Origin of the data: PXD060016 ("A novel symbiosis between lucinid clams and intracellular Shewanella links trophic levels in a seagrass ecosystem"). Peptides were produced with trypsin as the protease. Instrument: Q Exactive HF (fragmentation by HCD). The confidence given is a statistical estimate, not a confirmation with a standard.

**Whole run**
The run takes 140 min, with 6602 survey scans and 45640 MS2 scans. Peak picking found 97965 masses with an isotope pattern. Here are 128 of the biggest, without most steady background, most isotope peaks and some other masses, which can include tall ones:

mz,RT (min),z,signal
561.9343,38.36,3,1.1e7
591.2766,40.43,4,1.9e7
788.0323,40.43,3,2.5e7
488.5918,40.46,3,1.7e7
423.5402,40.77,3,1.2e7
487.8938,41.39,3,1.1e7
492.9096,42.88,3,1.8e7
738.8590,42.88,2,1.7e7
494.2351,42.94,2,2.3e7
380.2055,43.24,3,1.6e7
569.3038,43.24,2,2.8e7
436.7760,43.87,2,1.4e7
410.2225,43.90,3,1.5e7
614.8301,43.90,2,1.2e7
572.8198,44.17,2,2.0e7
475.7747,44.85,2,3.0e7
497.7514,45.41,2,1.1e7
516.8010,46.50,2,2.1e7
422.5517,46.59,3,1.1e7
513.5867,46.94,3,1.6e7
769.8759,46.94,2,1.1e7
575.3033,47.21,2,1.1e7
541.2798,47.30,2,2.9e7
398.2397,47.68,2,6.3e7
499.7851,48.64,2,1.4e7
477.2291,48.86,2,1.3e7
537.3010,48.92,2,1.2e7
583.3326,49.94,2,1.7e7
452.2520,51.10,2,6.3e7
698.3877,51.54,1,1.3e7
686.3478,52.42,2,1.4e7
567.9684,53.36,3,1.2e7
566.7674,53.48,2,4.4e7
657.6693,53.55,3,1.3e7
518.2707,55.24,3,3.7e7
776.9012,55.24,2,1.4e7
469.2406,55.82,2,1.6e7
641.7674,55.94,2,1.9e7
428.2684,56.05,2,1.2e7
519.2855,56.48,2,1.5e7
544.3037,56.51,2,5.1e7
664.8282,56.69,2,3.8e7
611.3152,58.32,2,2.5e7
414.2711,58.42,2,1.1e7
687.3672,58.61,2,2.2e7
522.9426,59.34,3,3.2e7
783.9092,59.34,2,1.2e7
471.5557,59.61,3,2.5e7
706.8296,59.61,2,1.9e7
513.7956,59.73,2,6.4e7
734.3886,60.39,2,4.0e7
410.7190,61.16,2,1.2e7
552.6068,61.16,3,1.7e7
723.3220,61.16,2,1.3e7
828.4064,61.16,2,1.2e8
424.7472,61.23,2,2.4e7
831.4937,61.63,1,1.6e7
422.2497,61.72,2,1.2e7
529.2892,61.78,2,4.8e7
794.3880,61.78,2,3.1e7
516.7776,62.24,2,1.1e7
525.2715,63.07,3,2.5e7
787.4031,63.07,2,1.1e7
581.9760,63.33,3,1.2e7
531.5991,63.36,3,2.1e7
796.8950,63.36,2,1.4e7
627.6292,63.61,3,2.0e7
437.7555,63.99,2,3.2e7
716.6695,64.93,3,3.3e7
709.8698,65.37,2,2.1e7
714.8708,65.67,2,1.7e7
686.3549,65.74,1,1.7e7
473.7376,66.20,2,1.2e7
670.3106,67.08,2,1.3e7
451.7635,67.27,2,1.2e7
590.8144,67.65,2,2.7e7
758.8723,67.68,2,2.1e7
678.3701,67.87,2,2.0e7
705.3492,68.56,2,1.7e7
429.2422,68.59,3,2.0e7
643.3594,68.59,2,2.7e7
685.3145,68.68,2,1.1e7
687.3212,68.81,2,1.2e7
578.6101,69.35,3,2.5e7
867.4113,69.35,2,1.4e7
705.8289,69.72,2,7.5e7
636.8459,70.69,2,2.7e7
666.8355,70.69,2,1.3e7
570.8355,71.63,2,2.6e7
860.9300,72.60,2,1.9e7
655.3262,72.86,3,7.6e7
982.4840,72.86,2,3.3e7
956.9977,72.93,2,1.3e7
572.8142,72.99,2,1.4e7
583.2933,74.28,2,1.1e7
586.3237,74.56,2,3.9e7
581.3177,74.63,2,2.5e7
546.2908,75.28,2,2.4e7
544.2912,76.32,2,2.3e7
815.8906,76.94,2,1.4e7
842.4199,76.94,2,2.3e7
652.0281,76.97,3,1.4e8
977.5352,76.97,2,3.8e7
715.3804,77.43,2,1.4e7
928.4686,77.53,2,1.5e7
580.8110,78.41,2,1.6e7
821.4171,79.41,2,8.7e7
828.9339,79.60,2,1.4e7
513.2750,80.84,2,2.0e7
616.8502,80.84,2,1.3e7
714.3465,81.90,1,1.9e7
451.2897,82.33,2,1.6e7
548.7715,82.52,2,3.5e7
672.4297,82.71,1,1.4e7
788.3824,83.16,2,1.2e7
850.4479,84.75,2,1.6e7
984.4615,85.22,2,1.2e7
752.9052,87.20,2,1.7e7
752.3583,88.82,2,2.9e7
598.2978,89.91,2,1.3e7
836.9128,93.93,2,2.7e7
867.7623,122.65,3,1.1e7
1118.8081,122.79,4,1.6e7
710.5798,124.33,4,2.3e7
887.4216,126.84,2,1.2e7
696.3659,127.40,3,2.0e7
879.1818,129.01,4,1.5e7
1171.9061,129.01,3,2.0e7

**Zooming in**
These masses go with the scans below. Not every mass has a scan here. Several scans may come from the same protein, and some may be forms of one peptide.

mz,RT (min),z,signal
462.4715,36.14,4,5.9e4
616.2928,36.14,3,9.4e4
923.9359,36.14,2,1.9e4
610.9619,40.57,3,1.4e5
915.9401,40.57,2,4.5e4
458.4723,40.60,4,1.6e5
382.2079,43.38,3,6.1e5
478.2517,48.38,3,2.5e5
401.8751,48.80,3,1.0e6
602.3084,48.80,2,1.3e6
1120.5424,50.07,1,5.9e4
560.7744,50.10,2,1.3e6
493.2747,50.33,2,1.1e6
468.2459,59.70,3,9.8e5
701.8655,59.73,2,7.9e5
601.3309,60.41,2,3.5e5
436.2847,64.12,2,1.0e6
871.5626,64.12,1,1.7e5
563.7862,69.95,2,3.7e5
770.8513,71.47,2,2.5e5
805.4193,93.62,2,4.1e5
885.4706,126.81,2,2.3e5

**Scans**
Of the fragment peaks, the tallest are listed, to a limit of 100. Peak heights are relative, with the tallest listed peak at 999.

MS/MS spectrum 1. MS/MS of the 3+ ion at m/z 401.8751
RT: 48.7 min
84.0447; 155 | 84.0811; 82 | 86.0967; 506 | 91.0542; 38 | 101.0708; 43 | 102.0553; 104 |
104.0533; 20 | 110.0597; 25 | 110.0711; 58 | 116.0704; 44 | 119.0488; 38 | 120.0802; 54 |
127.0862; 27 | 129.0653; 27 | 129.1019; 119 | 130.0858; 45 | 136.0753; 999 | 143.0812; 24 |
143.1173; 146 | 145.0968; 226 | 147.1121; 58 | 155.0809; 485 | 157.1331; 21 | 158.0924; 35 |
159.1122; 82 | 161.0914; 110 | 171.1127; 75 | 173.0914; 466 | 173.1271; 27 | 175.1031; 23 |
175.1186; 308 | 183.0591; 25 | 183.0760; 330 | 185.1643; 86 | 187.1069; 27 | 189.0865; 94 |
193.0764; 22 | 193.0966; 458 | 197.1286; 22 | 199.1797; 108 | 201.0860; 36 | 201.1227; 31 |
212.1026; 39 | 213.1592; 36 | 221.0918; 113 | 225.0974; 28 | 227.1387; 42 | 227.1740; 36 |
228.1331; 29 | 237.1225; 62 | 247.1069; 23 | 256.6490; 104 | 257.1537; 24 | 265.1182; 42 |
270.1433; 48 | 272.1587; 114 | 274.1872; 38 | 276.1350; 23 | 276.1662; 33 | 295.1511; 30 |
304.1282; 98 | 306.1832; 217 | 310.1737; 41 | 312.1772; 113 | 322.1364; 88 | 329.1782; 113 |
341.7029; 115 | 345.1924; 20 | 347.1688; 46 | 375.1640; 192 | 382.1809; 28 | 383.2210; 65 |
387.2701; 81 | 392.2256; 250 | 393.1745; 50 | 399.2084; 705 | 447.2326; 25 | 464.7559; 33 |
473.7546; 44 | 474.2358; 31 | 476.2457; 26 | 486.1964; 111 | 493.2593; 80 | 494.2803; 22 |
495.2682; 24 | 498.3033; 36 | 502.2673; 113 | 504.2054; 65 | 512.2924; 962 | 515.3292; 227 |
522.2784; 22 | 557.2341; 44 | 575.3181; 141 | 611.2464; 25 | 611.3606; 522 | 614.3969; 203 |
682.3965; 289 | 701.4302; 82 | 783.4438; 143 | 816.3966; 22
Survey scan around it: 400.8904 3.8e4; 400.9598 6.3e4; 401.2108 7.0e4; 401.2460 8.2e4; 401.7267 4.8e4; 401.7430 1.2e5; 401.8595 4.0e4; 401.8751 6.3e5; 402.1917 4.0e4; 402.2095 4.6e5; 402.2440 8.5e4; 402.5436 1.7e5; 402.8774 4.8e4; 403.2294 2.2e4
Putative IDs: {"EAGYTAVISHR": "99%"}
Marked peaks: 84.04 imm(E-18), 86.10 imm(L/I), 101.07 int(AG-28), 102.06 a1, 110.07 imm(H), 129.07 int(AG), 136.08 imm(Y), 143.12 int(AV-28), 158.09 y1-17, 171.11 int(AV), 173.09 a2, 173.13 int(IS-28), 175.12 y1, 183.08 b2-18, 185.16 int(VI-28), 193.10 int(GY-28), 201.09 b2, 201.12 int(IS), 213.16 int(VI), 221.09 int(GY), 225.10 int(SH), 237.12 int(YT-28), 247.11 int(YT-18), 256.65 y4^2+, 265.12 int(YT), 272.16 int(TAV), 295.15 y2-17, 304.13 int(GYT-18), 306.18 y5^2+, 312.18 y2, 322.14 int(GYT), 341.70 y6^2+, 382.18 y3-17, 383.22 y7-18^2+, 392.23 y7^2+, 393.17 int(AGYT), 399.21 y3, 464.76 y8-18^2+, 473.75 y8^2+, 493.26 y9-18^2+, 494.28 y4-18, 495.27 y4-17, 502.27 y9^2+, 504.21 b5-18, 512.29 y4, 611.36 y5, 682.40 y6, 783.44 y7

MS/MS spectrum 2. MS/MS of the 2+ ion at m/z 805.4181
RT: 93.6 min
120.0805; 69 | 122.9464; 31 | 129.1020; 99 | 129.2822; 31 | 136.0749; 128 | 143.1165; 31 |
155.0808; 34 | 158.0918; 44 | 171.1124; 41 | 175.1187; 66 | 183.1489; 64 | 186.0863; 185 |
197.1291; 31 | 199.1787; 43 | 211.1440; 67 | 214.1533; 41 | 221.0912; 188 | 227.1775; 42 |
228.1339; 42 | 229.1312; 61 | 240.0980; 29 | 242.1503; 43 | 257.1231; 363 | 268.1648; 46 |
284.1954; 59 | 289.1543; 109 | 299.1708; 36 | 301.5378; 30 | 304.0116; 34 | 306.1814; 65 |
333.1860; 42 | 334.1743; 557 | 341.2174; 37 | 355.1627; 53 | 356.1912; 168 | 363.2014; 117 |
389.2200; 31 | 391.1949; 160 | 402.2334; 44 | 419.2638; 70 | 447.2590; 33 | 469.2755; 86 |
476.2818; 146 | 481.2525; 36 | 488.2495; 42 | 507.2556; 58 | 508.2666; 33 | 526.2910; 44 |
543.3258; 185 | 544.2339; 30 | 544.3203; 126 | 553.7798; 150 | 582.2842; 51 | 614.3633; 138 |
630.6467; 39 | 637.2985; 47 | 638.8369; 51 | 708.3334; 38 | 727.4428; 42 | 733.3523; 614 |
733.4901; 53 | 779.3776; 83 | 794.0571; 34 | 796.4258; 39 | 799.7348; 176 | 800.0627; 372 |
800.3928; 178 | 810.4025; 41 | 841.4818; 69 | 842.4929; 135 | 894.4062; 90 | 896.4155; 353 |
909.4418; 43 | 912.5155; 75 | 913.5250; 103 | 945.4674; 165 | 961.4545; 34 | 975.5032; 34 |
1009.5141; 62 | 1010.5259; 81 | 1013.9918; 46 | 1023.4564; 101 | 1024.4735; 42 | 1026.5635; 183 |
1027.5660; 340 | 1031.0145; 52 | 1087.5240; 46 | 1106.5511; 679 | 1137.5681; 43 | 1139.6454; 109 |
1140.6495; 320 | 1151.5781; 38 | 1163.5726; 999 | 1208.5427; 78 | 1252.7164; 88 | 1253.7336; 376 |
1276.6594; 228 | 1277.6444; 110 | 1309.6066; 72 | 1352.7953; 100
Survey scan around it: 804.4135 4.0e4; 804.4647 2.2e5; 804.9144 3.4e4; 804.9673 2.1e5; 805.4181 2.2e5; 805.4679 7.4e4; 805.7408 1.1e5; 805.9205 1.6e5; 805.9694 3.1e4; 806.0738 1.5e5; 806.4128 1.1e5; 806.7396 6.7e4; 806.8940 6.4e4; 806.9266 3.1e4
Putative IDs: {"YGIIGPIYPEQMTK": "99%"}
Marked peaks: 129.10 y1-18, 136.07 imm(Y), 221.09 b2, 268.16 int(IGP), 284.20 int(GII), 306.18 a3, 334.17 b3, 341.22 int(GIIG), 355.16 int(PEQ), 419.26 a4, 447.26 b4, 507.26 y4, 553.78 y9^2+, 582.28 y10^2+, 638.84 y11^2+, 733.35 y6, 896.42 y7, 1106.55 y9, 1163.57 y10, 1276.66 y11
Likely interfering peptide: NAAVLLNANLAPIGTR (2+, m/z 804.47): 175.12 y1, 186.09 b2, 257.12 b3, 333.19 y3, 356.19 b4, 469.28 b5, 543.33 y5, 614.36 y6, 727.44 y7, 841.48 y8, 1026.56 y10, 1139.65 y11

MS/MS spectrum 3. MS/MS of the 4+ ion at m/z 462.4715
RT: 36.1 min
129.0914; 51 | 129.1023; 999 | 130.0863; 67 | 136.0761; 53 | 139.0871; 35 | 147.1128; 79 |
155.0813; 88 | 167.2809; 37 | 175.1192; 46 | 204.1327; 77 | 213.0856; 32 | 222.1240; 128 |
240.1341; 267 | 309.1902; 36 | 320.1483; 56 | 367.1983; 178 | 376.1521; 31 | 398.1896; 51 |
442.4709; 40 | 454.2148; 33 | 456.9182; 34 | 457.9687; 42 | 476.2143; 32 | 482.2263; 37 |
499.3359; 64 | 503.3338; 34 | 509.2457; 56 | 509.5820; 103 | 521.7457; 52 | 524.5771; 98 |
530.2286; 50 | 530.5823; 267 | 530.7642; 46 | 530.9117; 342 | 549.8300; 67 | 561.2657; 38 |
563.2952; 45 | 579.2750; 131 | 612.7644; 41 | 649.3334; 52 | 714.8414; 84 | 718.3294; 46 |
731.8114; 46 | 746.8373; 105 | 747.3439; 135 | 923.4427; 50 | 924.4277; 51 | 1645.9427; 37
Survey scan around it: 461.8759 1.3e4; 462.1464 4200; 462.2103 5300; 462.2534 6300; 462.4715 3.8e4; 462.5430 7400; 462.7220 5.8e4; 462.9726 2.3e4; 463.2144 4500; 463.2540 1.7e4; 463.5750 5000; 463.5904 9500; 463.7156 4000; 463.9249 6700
Putative IDs: {"EKPGIM[+15.9949]DHSEKPDYGK": "99%"}
Marked peaks: 129.10 y1-18, 130.09 y1-17, 136.08 imm(Y), 147.11 y1, 204.13 y2, 240.13 b2-18, 367.20 y3, 376.15 int(IM[+15.9949]D), 398.19 y14^4+, 457.97 precursor-18^4+, 482.23 y4, 521.75 y9-18^2+, 530.23 int(PGIM[+15.9949]D), 530.58 y14^3+, 530.76 y9^2+, 530.91 y14^3+ M+1, 561.27 y5-18, 579.28 y5, 714.84 y13-64^2+, 718.33 y12^2+, 746.84 y13^2+, 747.34 y13^2+ M+1, 923.44 y8, 924.43 b8

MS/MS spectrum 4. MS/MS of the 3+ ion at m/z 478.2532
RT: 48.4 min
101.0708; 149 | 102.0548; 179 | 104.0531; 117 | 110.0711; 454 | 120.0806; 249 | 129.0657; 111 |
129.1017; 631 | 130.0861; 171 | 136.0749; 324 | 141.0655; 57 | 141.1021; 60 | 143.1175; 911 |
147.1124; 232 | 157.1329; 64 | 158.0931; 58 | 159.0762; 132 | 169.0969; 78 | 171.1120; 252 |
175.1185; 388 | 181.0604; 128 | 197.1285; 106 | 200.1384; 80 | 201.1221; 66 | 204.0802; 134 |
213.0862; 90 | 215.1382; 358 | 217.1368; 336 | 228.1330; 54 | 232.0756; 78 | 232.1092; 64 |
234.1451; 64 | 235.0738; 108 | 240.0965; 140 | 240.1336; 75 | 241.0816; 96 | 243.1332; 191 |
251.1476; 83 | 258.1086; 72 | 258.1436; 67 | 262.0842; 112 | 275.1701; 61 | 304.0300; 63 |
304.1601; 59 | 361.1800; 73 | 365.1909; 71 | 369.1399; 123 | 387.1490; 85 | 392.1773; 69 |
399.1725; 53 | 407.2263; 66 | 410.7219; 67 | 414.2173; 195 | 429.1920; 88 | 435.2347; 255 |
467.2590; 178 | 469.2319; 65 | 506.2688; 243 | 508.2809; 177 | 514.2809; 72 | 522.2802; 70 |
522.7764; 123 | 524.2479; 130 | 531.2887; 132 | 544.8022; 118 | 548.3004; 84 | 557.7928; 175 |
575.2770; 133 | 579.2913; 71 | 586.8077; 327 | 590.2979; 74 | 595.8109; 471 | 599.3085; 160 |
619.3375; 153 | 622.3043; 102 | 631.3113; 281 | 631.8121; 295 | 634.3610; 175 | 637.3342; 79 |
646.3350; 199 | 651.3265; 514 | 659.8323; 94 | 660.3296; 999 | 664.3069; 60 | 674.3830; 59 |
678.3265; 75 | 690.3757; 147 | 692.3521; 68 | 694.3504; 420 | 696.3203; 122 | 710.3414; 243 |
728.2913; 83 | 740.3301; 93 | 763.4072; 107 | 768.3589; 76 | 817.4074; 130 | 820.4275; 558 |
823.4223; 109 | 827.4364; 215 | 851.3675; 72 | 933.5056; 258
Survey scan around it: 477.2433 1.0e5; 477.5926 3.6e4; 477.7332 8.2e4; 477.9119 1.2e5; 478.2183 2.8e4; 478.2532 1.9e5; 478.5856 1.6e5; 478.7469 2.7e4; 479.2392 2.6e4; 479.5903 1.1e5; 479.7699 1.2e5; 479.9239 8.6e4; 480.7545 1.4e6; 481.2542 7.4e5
Putative IDs: {"IEEQLGEKAPYR": "99%"}
Marked peaks: 101.07 imm(Q), 102.05 imm(E), 136.07 imm(Y), 158.09 y1-17, 175.12 y1, 215.14 a2, 243.13 b2, 369.14 int(EEQ-18), 387.15 int(EEQ), 410.72 y7^2+, 435.23 y3, 467.26 y8^2+, 506.27 y4, 522.28 y9-18^2+, 522.78 y9-17^2+, 531.29 y9^2+, 586.81 y10-18^2+, 595.81 y10^2+, 634.36 y5, 651.33 y11-18^2+, 660.33 y11^2+, 763.41 y6, 820.43 y7, 933.51 y8

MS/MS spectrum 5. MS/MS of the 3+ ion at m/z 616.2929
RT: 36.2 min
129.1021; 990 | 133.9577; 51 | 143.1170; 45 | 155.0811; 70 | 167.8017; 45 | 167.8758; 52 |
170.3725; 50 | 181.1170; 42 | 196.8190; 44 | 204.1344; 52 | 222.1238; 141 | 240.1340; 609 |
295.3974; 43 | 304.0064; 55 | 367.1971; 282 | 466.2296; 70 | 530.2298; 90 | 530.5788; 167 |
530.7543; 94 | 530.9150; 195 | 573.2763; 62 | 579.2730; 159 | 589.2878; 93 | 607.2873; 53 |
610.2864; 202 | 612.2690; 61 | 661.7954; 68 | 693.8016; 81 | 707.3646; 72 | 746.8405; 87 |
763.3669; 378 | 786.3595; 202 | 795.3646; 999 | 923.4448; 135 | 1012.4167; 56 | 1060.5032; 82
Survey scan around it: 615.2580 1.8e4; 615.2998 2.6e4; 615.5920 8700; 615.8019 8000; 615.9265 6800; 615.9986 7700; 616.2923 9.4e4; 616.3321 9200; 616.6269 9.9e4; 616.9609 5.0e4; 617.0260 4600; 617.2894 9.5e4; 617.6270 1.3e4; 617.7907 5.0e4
The same neutral mass as scan 3, in a different charge state and at about the same time. Recurring here: that scan's y2, y3, y5, y8, y9^2+, y13^2+ and y14^3+.
Putative IDs: {"EKPGIM[+15.9949]DHSEKPDYGK": "98%"}
Marked peaks: 129.10 y1-18, 155.08 int(PG), 204.13 y2, 240.13 b2-18, 367.20 y3, 530.23 int(PGIM[+15.9949]D), 530.58 y14^3+, 530.75 y9^2+, 530.92 y14^3+ M+1, 573.28 y15^3+, 579.27 y5, 610.29 precursor-18^3+, 661.80 y11^2+, 707.36 y6, 746.84 y13^2+, 763.37 y14-64^2+, 786.36 y14-18^2+, 795.36 y14^2+, 923.44 y8, 1060.50 y9

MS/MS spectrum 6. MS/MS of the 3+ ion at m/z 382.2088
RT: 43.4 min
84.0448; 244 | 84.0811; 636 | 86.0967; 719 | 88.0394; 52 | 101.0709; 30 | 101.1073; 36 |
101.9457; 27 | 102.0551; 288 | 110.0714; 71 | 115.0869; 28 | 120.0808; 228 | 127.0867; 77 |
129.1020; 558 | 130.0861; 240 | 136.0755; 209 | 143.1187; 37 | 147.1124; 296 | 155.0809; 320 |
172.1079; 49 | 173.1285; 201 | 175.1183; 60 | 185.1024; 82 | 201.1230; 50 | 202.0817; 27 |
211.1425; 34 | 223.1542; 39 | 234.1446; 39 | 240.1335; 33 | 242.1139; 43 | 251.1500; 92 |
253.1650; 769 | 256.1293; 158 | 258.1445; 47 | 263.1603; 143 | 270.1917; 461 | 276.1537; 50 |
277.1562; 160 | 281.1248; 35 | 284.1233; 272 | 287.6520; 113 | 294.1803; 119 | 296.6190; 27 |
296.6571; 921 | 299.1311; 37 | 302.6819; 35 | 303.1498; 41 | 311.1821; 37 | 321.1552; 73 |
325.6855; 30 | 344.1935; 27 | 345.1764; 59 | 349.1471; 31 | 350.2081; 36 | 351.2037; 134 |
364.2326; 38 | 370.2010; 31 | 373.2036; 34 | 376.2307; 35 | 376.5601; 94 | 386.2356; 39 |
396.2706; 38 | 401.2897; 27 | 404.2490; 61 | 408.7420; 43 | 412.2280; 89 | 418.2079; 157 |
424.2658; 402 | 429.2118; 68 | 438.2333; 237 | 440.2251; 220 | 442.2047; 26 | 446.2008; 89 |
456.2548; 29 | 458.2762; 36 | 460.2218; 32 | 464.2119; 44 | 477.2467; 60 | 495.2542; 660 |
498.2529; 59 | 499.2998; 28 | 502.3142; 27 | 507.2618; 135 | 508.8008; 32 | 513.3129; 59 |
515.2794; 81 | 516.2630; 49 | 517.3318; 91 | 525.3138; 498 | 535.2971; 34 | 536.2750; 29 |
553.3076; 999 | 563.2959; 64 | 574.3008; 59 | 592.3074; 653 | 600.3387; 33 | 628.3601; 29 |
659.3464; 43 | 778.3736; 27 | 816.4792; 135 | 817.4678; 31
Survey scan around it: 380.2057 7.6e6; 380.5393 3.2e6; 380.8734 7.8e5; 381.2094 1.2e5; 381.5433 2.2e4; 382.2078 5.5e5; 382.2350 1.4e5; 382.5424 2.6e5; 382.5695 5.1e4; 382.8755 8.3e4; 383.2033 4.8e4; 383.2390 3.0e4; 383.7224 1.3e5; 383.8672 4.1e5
Putative IDs: {"IRPGEPGSGFK": "99%"}
Marked peaks: 84.04 imm(E-18), 84.08 imm(K-17), 86.10 imm(L/I), 101.11 imm(K), 102.06 imm(E), 120.08 imm(F), 127.09 b2-17^2+, 129.10 y1-18, 130.09 y1-17, 147.11 y1, 155.08 int(PG), 175.12 b3-18^2+, 202.08 int(GSG), 242.11 int(PGS), 253.17 b2-17, 270.19 b2, 277.16 b5^2+, 284.12 int(PGE), 287.65 y6-18^2+, 294.18 y2, 296.66 y6^2+, 311.18 int(RPG), 325.69 b6^2+, 349.15 int(GSGF), 351.20 y3, 396.27 a4, 424.27 b4, 429.21 y9-18^2+, 438.23 y4, 440.23 int(RPGE), 446.20 int(PGSGF), 477.25 y5-18, 495.25 y5, 507.26 y10-18^2+, 516.26 y10^2+, 525.31 a5, 535.30 b5-18, 553.31 b5, 574.30 y6-18, 592.31 y6, 778.37 y8

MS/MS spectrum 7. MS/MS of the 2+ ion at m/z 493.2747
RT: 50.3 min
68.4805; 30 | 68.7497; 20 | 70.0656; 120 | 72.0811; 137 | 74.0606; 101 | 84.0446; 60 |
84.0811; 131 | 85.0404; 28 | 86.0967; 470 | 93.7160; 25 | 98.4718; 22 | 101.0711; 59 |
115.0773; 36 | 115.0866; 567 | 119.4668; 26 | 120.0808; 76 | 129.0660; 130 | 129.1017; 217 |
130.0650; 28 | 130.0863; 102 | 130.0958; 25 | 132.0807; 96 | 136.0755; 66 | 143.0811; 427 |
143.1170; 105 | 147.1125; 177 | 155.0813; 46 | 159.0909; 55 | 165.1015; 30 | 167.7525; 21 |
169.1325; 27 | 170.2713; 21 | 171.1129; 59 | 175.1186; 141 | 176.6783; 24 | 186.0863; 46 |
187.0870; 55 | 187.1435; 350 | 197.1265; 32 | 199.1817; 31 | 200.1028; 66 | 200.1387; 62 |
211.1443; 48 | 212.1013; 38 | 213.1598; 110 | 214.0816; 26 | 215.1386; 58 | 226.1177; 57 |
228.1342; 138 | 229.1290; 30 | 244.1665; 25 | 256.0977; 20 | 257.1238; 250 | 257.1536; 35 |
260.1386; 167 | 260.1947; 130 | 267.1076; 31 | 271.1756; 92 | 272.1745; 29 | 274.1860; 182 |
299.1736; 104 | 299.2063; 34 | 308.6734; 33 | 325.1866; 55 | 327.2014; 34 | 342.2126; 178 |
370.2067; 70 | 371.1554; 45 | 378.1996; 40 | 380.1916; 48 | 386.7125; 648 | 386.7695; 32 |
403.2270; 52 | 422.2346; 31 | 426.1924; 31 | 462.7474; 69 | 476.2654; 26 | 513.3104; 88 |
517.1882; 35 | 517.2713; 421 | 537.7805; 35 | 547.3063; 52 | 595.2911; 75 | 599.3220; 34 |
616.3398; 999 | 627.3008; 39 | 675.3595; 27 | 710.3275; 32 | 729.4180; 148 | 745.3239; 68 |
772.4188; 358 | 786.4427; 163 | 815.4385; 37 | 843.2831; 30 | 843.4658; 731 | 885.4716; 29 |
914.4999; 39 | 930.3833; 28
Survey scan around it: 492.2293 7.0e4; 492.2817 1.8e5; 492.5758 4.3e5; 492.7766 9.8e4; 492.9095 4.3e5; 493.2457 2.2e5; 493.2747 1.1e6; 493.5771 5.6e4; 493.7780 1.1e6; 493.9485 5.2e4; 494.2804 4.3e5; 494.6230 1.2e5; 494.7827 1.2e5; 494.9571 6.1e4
Putative IDs: {"AAGGIVNEVR": "99%"}
Marked peaks: 72.08 imm(V), 84.04 imm(E-18), 86.10 imm(L/I), 101.07 int(AG-28), 115.09 a2, 129.07 int(AG), 143.08 b2, 143.12 int(GI-28), 171.11 int(GI), 175.12 y1, 186.09 int(AGG), 200.10 b3, 213.16 int(IV), 228.13 int(GGI), 229.13 a4, 257.12 b4, 274.19 y2, 308.67 y5^2+, 327.20 int(IVN), 342.21 a5, 370.21 b5, 403.23 y3, 422.23 y8^2+, 517.27 y4, 616.34 y5, 729.42 y6, 786.44 y7, 843.47 y8, 914.50 y9

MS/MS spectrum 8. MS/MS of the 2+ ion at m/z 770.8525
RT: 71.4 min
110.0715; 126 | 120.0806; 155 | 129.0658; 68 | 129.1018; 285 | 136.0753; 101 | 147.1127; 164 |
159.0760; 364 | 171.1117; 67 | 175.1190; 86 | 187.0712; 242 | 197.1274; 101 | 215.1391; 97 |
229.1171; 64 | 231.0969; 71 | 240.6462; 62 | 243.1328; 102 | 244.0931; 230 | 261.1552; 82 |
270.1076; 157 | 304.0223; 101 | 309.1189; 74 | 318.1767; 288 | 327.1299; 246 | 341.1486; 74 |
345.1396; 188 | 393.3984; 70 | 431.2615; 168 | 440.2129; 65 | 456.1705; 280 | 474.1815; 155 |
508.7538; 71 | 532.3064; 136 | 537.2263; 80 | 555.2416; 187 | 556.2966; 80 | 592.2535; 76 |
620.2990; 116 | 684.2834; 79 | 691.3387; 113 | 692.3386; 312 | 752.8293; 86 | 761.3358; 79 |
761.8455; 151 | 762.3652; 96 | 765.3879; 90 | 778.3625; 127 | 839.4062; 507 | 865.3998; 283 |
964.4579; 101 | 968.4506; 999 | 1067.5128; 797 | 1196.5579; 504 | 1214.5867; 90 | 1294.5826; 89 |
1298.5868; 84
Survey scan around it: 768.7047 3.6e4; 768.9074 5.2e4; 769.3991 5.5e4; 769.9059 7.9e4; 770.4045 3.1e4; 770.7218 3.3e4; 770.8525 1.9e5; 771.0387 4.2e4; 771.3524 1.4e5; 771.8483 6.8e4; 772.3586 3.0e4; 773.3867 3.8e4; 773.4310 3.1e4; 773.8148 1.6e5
Putative IDs: {"DAGTEVEFC[+57.0215]TIGNK": "99%"}
Marked peaks: 120.08 imm(F), 129.07 int(AG), 129.10 y1-18, 147.11 y1, 159.08 a2, 171.11 int(IG), 187.07 b2, 197.13 int(TI-18), 215.14 int(TI), 229.12 int(EV), 231.10 int(TE), 244.09 b3, 261.16 y2, 318.18 y3, 327.13 b4-18, 345.14 b4, 431.26 y4, 456.17 b5-18, 474.18 b5, 532.31 y5, 555.24 b6-18, 684.28 b7-18, 692.34 y6, 761.85 precursor-18^2+, 839.41 y7, 968.45 y8, 1067.51 y9, 1196.56 y10

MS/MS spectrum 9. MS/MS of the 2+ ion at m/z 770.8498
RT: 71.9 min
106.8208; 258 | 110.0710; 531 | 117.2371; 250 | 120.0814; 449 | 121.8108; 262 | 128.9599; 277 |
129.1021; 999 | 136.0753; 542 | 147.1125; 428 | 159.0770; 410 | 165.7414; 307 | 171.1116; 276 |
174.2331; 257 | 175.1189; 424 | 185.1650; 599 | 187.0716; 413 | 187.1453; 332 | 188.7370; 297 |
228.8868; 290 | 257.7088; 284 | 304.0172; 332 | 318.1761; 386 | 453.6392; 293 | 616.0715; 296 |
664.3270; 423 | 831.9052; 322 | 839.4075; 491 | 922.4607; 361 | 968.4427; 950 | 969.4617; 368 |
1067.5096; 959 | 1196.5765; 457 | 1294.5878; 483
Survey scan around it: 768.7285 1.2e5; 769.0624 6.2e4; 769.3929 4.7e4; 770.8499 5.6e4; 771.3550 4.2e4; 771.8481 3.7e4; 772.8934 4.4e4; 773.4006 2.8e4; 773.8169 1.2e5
The same precursor as scan 8 and at about the same time. The peaks in common include that scan's b2, y1, y3, y7, y8, y9 and y10.
Putative IDs: {"DAGTEVEFC[+57.0215]TIGNK": "99%"}
Marked peaks: 120.08 imm(F), 129.10 y1-18, 147.11 y1, 159.08 a2, 187.07 b2, 318.18 y3, 839.41 y7, 968.44 y8, 1067.51 y9, 1196.58 y10

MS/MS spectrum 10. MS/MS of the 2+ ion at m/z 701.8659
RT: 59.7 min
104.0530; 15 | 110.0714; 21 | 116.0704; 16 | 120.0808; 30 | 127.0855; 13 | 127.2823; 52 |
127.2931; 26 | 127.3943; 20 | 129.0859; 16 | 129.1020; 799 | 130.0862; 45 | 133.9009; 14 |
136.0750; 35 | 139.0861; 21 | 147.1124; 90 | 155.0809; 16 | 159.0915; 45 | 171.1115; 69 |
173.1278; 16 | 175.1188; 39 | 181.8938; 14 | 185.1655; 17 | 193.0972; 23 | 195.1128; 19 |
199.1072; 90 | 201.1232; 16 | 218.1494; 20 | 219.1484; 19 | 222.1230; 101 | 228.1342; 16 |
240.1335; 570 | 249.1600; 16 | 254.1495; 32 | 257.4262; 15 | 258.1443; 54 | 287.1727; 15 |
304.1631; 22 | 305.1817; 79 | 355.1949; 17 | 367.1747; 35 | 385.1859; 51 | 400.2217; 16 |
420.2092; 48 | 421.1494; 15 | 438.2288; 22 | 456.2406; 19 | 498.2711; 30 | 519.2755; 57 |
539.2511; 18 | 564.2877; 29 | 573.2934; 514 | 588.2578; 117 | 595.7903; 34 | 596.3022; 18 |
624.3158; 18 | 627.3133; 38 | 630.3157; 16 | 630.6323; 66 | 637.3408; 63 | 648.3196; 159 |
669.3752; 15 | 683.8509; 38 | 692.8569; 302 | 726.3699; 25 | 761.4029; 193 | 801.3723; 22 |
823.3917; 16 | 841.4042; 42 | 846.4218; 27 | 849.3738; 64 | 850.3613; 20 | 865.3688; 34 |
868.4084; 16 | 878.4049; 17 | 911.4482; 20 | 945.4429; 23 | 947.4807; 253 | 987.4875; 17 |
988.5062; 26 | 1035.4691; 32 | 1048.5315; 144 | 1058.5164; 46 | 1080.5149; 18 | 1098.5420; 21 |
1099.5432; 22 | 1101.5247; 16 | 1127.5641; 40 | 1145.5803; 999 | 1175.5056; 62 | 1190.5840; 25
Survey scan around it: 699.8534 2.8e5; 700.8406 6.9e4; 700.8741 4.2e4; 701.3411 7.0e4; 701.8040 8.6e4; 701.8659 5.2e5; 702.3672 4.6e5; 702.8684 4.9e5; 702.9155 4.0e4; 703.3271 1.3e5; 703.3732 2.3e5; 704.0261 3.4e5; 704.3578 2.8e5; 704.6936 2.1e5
Putative IDs: {"EKPTWIEVDSAK": "99%"}
Marked peaks: 129.10 y1-18, 130.09 y1-17, 147.11 y1, 159.09 imm(W), 171.11 int(PT-28), 199.11 int(PT), 201.12 y2-17, 218.15 y2, 240.13 b2-18, 258.14 b2, 287.17 y3-18, 305.18 y3, 355.19 b3, 367.17 int(PTW-18), 385.19 int(PTW), 420.21 y4, 438.23 b4-18, 456.24 b4, 498.27 int(PTWI), 519.28 y5, 564.29 y10-18^2+, 573.29 y10^2+, 624.32 b5-18, 627.31 int(PTWIE), 637.34 y11^2+, 648.32 y6, 692.86 precursor-18^2+, 761.40 y7, 947.48 y8, 1048.53 y9, 1098.54 b9, 1099.54 b9 M+1, 1127.56 y10-18, 1145.58 y10

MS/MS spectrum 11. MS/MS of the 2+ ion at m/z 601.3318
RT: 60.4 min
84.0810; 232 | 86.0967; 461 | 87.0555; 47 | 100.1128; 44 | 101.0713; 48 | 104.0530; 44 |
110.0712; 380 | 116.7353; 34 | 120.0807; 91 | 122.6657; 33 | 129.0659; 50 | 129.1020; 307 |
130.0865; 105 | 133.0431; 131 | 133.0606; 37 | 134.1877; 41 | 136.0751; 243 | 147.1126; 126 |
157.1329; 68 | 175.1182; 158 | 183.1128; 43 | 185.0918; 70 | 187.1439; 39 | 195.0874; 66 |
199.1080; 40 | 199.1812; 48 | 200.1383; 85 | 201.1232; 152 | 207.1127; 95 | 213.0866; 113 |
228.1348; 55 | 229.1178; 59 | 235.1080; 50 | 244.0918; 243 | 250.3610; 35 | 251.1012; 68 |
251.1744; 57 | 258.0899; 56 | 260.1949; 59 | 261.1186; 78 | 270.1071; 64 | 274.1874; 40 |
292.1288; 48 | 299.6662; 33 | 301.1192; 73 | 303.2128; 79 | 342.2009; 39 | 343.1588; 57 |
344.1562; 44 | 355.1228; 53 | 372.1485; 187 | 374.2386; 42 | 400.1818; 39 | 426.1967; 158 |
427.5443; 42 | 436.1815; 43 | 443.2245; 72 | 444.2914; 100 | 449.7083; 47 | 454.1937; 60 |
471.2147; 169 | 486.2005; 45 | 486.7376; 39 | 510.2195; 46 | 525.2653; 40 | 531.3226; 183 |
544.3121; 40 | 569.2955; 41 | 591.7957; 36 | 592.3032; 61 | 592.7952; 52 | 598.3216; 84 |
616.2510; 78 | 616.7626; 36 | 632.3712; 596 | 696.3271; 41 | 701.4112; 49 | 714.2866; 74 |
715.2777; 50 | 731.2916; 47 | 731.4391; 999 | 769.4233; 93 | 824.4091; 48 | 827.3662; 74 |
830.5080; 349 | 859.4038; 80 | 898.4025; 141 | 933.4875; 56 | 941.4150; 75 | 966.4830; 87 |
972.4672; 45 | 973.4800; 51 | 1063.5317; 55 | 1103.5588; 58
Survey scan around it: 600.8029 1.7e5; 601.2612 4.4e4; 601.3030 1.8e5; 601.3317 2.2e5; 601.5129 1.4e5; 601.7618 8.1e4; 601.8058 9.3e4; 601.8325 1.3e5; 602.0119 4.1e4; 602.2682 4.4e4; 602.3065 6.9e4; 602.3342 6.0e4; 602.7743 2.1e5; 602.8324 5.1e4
Putative IDs: {"AGDQVVTSGLVR": "99%"}
Marked peaks: 86.10 imm(L/I), 101.07 a2, 129.07 b2, 175.12 y1, 244.09 b3, 274.19 y2, 343.16 int(DQV), 344.16 a4, 355.12 b4-17, 372.15 b4, 400.18 int(GDQV), 443.22 a5, 444.29 y4, 454.19 b5-17, 471.21 b5, 531.32 y5, 632.37 y6, 731.44 y7, 830.51 y8
Likely interfering peptide: HGGEDAFINIK (2+, m/z 600.81): 147.11 y1, 195.09 b2, 260.19 y2, 374.24 y3, 714.29 b7, 827.37 b8, 1063.53 y10

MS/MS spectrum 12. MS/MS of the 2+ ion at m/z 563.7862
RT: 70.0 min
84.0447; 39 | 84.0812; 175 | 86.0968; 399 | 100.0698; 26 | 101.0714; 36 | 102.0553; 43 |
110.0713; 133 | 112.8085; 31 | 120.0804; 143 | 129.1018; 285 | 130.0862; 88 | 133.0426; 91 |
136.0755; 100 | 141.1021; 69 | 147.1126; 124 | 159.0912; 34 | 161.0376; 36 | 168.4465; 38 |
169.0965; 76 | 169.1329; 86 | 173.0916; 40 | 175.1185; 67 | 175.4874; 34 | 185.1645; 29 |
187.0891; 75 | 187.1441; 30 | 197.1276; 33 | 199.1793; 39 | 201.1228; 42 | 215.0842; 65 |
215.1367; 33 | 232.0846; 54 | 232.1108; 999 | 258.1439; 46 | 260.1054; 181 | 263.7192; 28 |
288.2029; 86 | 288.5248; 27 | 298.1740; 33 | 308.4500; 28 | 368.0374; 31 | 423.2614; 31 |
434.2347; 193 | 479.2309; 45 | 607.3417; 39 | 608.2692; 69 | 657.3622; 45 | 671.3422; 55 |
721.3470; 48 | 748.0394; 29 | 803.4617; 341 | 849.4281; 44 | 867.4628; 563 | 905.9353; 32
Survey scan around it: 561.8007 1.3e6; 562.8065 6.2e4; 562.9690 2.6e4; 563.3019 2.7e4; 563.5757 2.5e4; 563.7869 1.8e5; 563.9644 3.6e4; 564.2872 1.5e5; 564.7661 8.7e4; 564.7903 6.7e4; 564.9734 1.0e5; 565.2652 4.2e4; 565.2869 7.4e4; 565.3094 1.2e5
Putative IDs: not identified

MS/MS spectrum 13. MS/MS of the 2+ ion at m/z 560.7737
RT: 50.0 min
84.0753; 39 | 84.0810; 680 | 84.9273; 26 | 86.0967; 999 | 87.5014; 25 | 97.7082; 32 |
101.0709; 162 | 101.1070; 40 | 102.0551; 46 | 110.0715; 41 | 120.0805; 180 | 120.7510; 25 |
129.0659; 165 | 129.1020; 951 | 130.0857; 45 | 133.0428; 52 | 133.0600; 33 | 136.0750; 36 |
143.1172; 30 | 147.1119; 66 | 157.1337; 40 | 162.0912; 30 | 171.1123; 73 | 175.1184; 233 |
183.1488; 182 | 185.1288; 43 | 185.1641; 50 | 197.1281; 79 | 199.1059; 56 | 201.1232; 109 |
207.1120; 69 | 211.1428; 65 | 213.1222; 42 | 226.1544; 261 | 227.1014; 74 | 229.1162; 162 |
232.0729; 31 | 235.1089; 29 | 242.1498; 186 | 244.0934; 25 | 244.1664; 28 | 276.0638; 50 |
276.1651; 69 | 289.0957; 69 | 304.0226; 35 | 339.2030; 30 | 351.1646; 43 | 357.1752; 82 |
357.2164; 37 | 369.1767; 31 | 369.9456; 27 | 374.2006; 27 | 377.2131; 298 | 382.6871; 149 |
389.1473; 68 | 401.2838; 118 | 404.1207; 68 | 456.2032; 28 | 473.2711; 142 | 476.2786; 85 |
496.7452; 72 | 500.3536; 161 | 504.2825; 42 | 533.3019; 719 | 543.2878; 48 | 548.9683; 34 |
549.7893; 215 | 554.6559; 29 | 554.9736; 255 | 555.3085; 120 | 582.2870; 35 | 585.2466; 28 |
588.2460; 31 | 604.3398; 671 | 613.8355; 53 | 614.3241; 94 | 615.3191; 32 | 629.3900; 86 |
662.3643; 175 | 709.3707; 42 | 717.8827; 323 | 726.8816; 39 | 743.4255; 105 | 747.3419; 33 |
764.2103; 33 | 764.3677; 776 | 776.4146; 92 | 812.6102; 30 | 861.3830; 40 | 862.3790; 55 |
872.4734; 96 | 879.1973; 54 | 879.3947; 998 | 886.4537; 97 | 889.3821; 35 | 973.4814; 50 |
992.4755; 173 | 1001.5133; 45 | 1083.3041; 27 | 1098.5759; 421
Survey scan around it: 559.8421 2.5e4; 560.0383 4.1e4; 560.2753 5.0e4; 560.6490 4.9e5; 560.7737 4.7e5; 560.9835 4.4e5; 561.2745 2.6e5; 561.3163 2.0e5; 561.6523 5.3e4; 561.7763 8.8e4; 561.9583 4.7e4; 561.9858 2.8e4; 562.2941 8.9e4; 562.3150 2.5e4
Putative IDs: {"GALDC[+57.0215]AGVTTR": "99%"}
Marked peaks: 86.10 imm(L/I), 101.07 a2, 129.07 b2, 133.04 imm(C(cam)), 157.13 int(AL-28), 175.12 y1, 185.13 int(AL), 201.12 int(VT), 229.12 int(LD), 232.07 int(C[+57.0215]A), 242.15 b3, 276.06 int(DC[+57.0215]), 276.17 y2, 289.10 int(C[+57.0215]AG), 357.18 b4, 377.21 y3, 382.69 y7^2+, 389.15 int(LDC[+57.0215]), 404.12 int(DC[+57.0215]AG), 476.28 y4, 496.75 y9^2+, 533.30 y5, 588.25 b6, 604.34 y6, 747.34 y7-17, 764.37 y7, 861.38 y8-18, 862.38 y8-17, 879.39 y8, 992.48 y9

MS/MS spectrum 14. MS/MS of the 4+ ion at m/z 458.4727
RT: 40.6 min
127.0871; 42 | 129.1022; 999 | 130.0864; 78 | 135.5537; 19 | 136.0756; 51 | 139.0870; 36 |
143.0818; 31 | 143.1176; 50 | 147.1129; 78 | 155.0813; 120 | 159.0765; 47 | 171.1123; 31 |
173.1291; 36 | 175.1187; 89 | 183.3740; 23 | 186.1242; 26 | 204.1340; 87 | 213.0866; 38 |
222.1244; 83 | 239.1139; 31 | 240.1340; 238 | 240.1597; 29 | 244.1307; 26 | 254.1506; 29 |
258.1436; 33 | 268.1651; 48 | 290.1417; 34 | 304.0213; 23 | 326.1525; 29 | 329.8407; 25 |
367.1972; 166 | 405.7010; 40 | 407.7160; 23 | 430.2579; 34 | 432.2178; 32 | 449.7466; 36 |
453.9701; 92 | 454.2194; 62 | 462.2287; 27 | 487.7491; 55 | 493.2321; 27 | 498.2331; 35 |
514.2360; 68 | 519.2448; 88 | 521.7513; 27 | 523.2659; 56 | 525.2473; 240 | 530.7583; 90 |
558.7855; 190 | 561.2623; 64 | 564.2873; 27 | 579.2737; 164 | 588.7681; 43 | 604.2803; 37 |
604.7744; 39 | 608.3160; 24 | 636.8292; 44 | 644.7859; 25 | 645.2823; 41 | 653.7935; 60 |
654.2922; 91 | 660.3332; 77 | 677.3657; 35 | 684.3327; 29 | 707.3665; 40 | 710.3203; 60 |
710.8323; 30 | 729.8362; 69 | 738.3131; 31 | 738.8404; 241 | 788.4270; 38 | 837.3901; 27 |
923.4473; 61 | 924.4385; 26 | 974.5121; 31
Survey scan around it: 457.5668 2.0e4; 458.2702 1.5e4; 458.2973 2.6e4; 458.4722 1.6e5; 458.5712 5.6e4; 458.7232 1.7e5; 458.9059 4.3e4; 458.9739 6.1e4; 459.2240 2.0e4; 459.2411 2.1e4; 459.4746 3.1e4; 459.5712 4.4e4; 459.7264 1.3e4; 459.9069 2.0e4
Against scan 5, this peptide measures about 16.00 Da lighter. The peaks in common include scan 5's y2, y3, y5, y6, y8 and y9^2+. Shifted by that mass, divided by the ion's charge: scan 5's y11^2+ to 653.79, y13^2+ to 738.84, y14^3+ to 525.25.
Putative IDs: {"EKPGIMDHSEKPDYGK": "99%"}
Marked peaks: 127.09 int(PG-28), 129.10 y1-18, 130.09 y1-17, 136.08 imm(Y), 143.12 int(GI-28), 147.11 y1, 155.08 int(PG), 171.11 int(GI), 186.12 y2-18, 204.13 y2, 213.09 int(PD), 240.13 b2-18, 254.15 b5-18^2+, 258.14 b2, 268.17 int(PGI), 290.14 y5^2+, 367.20 y3, 453.97 precursor-18^4+, 454.22 precursor-17^4+, 462.23 y8^2+, 498.23 b9^2+, 514.24 int(PGIMD), 521.75 y9-18^2+, 525.25 y14^3+, 530.76 y9^2+, 561.26 y5-18, 579.27 y5, 644.79 y11-18^2+, 645.28 y11-17^2+, 653.79 y11^2+, 654.29 y11^2+ M+1, 707.37 y6, 710.32 y12^2+, 729.84 y13-18^2+, 738.84 y13^2+, 923.45 y8

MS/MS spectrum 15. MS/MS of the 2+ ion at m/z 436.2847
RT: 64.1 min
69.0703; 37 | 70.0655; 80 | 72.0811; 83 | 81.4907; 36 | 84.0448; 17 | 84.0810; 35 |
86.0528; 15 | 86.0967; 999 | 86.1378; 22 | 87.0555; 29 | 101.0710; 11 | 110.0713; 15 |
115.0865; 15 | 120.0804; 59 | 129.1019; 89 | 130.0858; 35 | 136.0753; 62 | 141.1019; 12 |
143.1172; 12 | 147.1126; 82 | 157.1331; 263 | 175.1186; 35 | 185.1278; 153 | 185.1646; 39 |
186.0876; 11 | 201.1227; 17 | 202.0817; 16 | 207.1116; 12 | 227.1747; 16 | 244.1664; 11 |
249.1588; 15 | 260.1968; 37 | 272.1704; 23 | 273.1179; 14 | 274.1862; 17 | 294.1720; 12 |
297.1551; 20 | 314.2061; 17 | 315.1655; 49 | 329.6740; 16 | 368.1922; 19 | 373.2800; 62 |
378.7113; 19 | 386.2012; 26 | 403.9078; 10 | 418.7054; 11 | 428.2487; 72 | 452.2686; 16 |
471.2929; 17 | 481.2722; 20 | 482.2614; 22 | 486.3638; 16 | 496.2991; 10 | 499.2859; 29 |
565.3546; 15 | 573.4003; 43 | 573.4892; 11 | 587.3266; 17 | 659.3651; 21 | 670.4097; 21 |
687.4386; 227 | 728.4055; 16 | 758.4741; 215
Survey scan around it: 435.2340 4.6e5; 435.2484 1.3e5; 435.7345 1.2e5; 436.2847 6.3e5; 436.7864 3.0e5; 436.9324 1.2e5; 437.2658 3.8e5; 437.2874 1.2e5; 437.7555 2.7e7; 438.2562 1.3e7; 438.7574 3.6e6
Putative IDs: {"IANSILIK": "99%"}
Marked peaks: 84.08 imm(K-17), 86.10 imm(L/I), 87.06 imm(N), 129.10 y1-18, 130.09 y1-17, 147.11 y1, 157.13 a2, 185.13 b2, 186.09 int(AN), 201.12 int(SI), 202.08 int(NS), 227.17 int(IL), 260.20 y2, 273.12 int(ANS), 297.16 int(NSI-18), 314.21 int(SIL), 315.17 int(NSI), 368.19 b4-18, 373.28 y3, 386.20 b4, 428.25 int(NSIL), 471.29 a5, 481.27 b5-18, 482.26 b5-17, 486.36 y4, 499.29 b5, 573.40 y5, 670.41 y6-17, 687.44 y6, 758.47 y7

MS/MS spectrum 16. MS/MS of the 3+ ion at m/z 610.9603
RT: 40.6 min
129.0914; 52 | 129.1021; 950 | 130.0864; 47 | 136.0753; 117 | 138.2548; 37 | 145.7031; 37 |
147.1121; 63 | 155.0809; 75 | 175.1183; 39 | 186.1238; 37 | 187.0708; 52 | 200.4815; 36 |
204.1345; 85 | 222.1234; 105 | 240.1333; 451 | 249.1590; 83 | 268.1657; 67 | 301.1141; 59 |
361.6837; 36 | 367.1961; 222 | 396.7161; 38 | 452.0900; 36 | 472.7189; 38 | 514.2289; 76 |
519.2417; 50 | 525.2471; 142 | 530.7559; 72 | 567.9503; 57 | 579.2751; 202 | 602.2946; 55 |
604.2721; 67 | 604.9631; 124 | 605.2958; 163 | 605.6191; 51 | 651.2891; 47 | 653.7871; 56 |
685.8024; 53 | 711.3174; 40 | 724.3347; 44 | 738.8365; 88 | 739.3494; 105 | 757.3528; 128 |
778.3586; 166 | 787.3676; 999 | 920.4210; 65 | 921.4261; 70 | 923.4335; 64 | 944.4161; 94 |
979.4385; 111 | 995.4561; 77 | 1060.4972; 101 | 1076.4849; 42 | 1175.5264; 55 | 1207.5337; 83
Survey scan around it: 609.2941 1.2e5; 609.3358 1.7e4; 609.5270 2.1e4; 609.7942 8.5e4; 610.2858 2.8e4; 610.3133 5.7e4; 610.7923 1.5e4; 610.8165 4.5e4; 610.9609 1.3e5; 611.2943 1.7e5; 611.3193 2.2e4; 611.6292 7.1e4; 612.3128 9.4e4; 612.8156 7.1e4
The same neutral mass as scan 14, in a different charge state and at about the same time. Recurring here: scan 14's y2, y3, y5, y8, y9^2+, y11^2+, y13^2+ and y14^3+.
Putative IDs: {"EKPGIMDHSEKPDYGK": "99%"}
Marked peaks: 129.10 y1-18, 130.09 y1-17, 136.08 imm(Y), 147.11 y1, 155.08 int(PG), 186.12 y2-18, 204.13 y2, 240.13 b2-18, 268.17 int(PGI), 367.20 y3, 514.23 int(PGIMD), 525.25 y14^3+, 530.76 y9^2+, 579.28 y5, 651.29 int(PGIMDH), 653.79 y11^2+, 724.33 b13-17^2+, 738.84 y13^2+, 778.36 y14-18^2+, 787.37 y14^2+, 923.43 y8, 995.46 b9, 1060.50 y9, 1175.53 y10

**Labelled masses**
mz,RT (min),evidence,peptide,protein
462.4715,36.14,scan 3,EKPGIM[+15.9949]DHSEKPDYGK,Sodium/proton-translocating pyrophosphatase (A0A9E4N7K3)
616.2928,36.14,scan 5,EKPGIM[+15.9949]DHSEKPDYGK,Sodium/proton-translocating pyrophosphatase (A0A9E4N7K3)
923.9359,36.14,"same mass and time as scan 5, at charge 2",EKPGIM[+15.9949]DHSEKPDYGK,Sodium/proton-translocating pyrophosphatase (A0A9E4N7K3)
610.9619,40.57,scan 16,EKPGIMDHSEKPDYGK,Sodium/proton-translocating pyrophosphatase (A0A9E4N7K3)
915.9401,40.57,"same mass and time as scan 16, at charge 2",EKPGIMDHSEKPDYGK,Sodium/proton-translocating pyrophosphatase (A0A9E4N7K3)
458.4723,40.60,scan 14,EKPGIMDHSEKPDYGK,Sodium/proton-translocating pyrophosphatase (A0A9E4N7K3)
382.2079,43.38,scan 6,IRPGEPGSGFK,-
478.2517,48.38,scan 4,IEEQLGEKAPYR,eno
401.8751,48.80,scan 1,EAGYTAVISHR,a variant or close relative of eno
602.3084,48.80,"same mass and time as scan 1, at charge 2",EAGYTAVISHR,a variant or close relative of eno
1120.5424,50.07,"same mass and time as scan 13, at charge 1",GALDC[+57.0215]AGVTTR,-
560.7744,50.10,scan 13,GALDC[+57.0215]AGVTTR,-
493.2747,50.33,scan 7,AAGGIVNEVR,Sodium/proton-translocating pyrophosphatase (A0A9E4N7K3)
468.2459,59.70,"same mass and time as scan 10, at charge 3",EKPTWIEVDSAK,-
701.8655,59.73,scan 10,EKPTWIEVDSAK,-
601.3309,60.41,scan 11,AGDQVVTSGLVR,-
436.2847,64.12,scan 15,IANSILIK,eno
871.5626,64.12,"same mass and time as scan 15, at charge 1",IANSILIK,eno
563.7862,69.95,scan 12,not assigned,-
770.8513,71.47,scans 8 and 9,DAGTEVEFC[+57.0215]TIGNK,atpG
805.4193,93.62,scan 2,YGIIGPIYPEQMTK,-
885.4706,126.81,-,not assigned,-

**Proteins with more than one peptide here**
- Scans 1, 4 and 15: 3 peptides of Enolase (eno, A0A1E3US11, Shewanella xiamenensis) or of its close relatives.
- Scans 3, 5, 7, 14 and 16: 2 peptides of Sodium/proton-translocating pyrophosphatase (JAZ07_21350, A0A9E4N7K3, Candidatus Thiodiazotropha). These scans cover residues 376-385 and 390-405 of its 406 residues.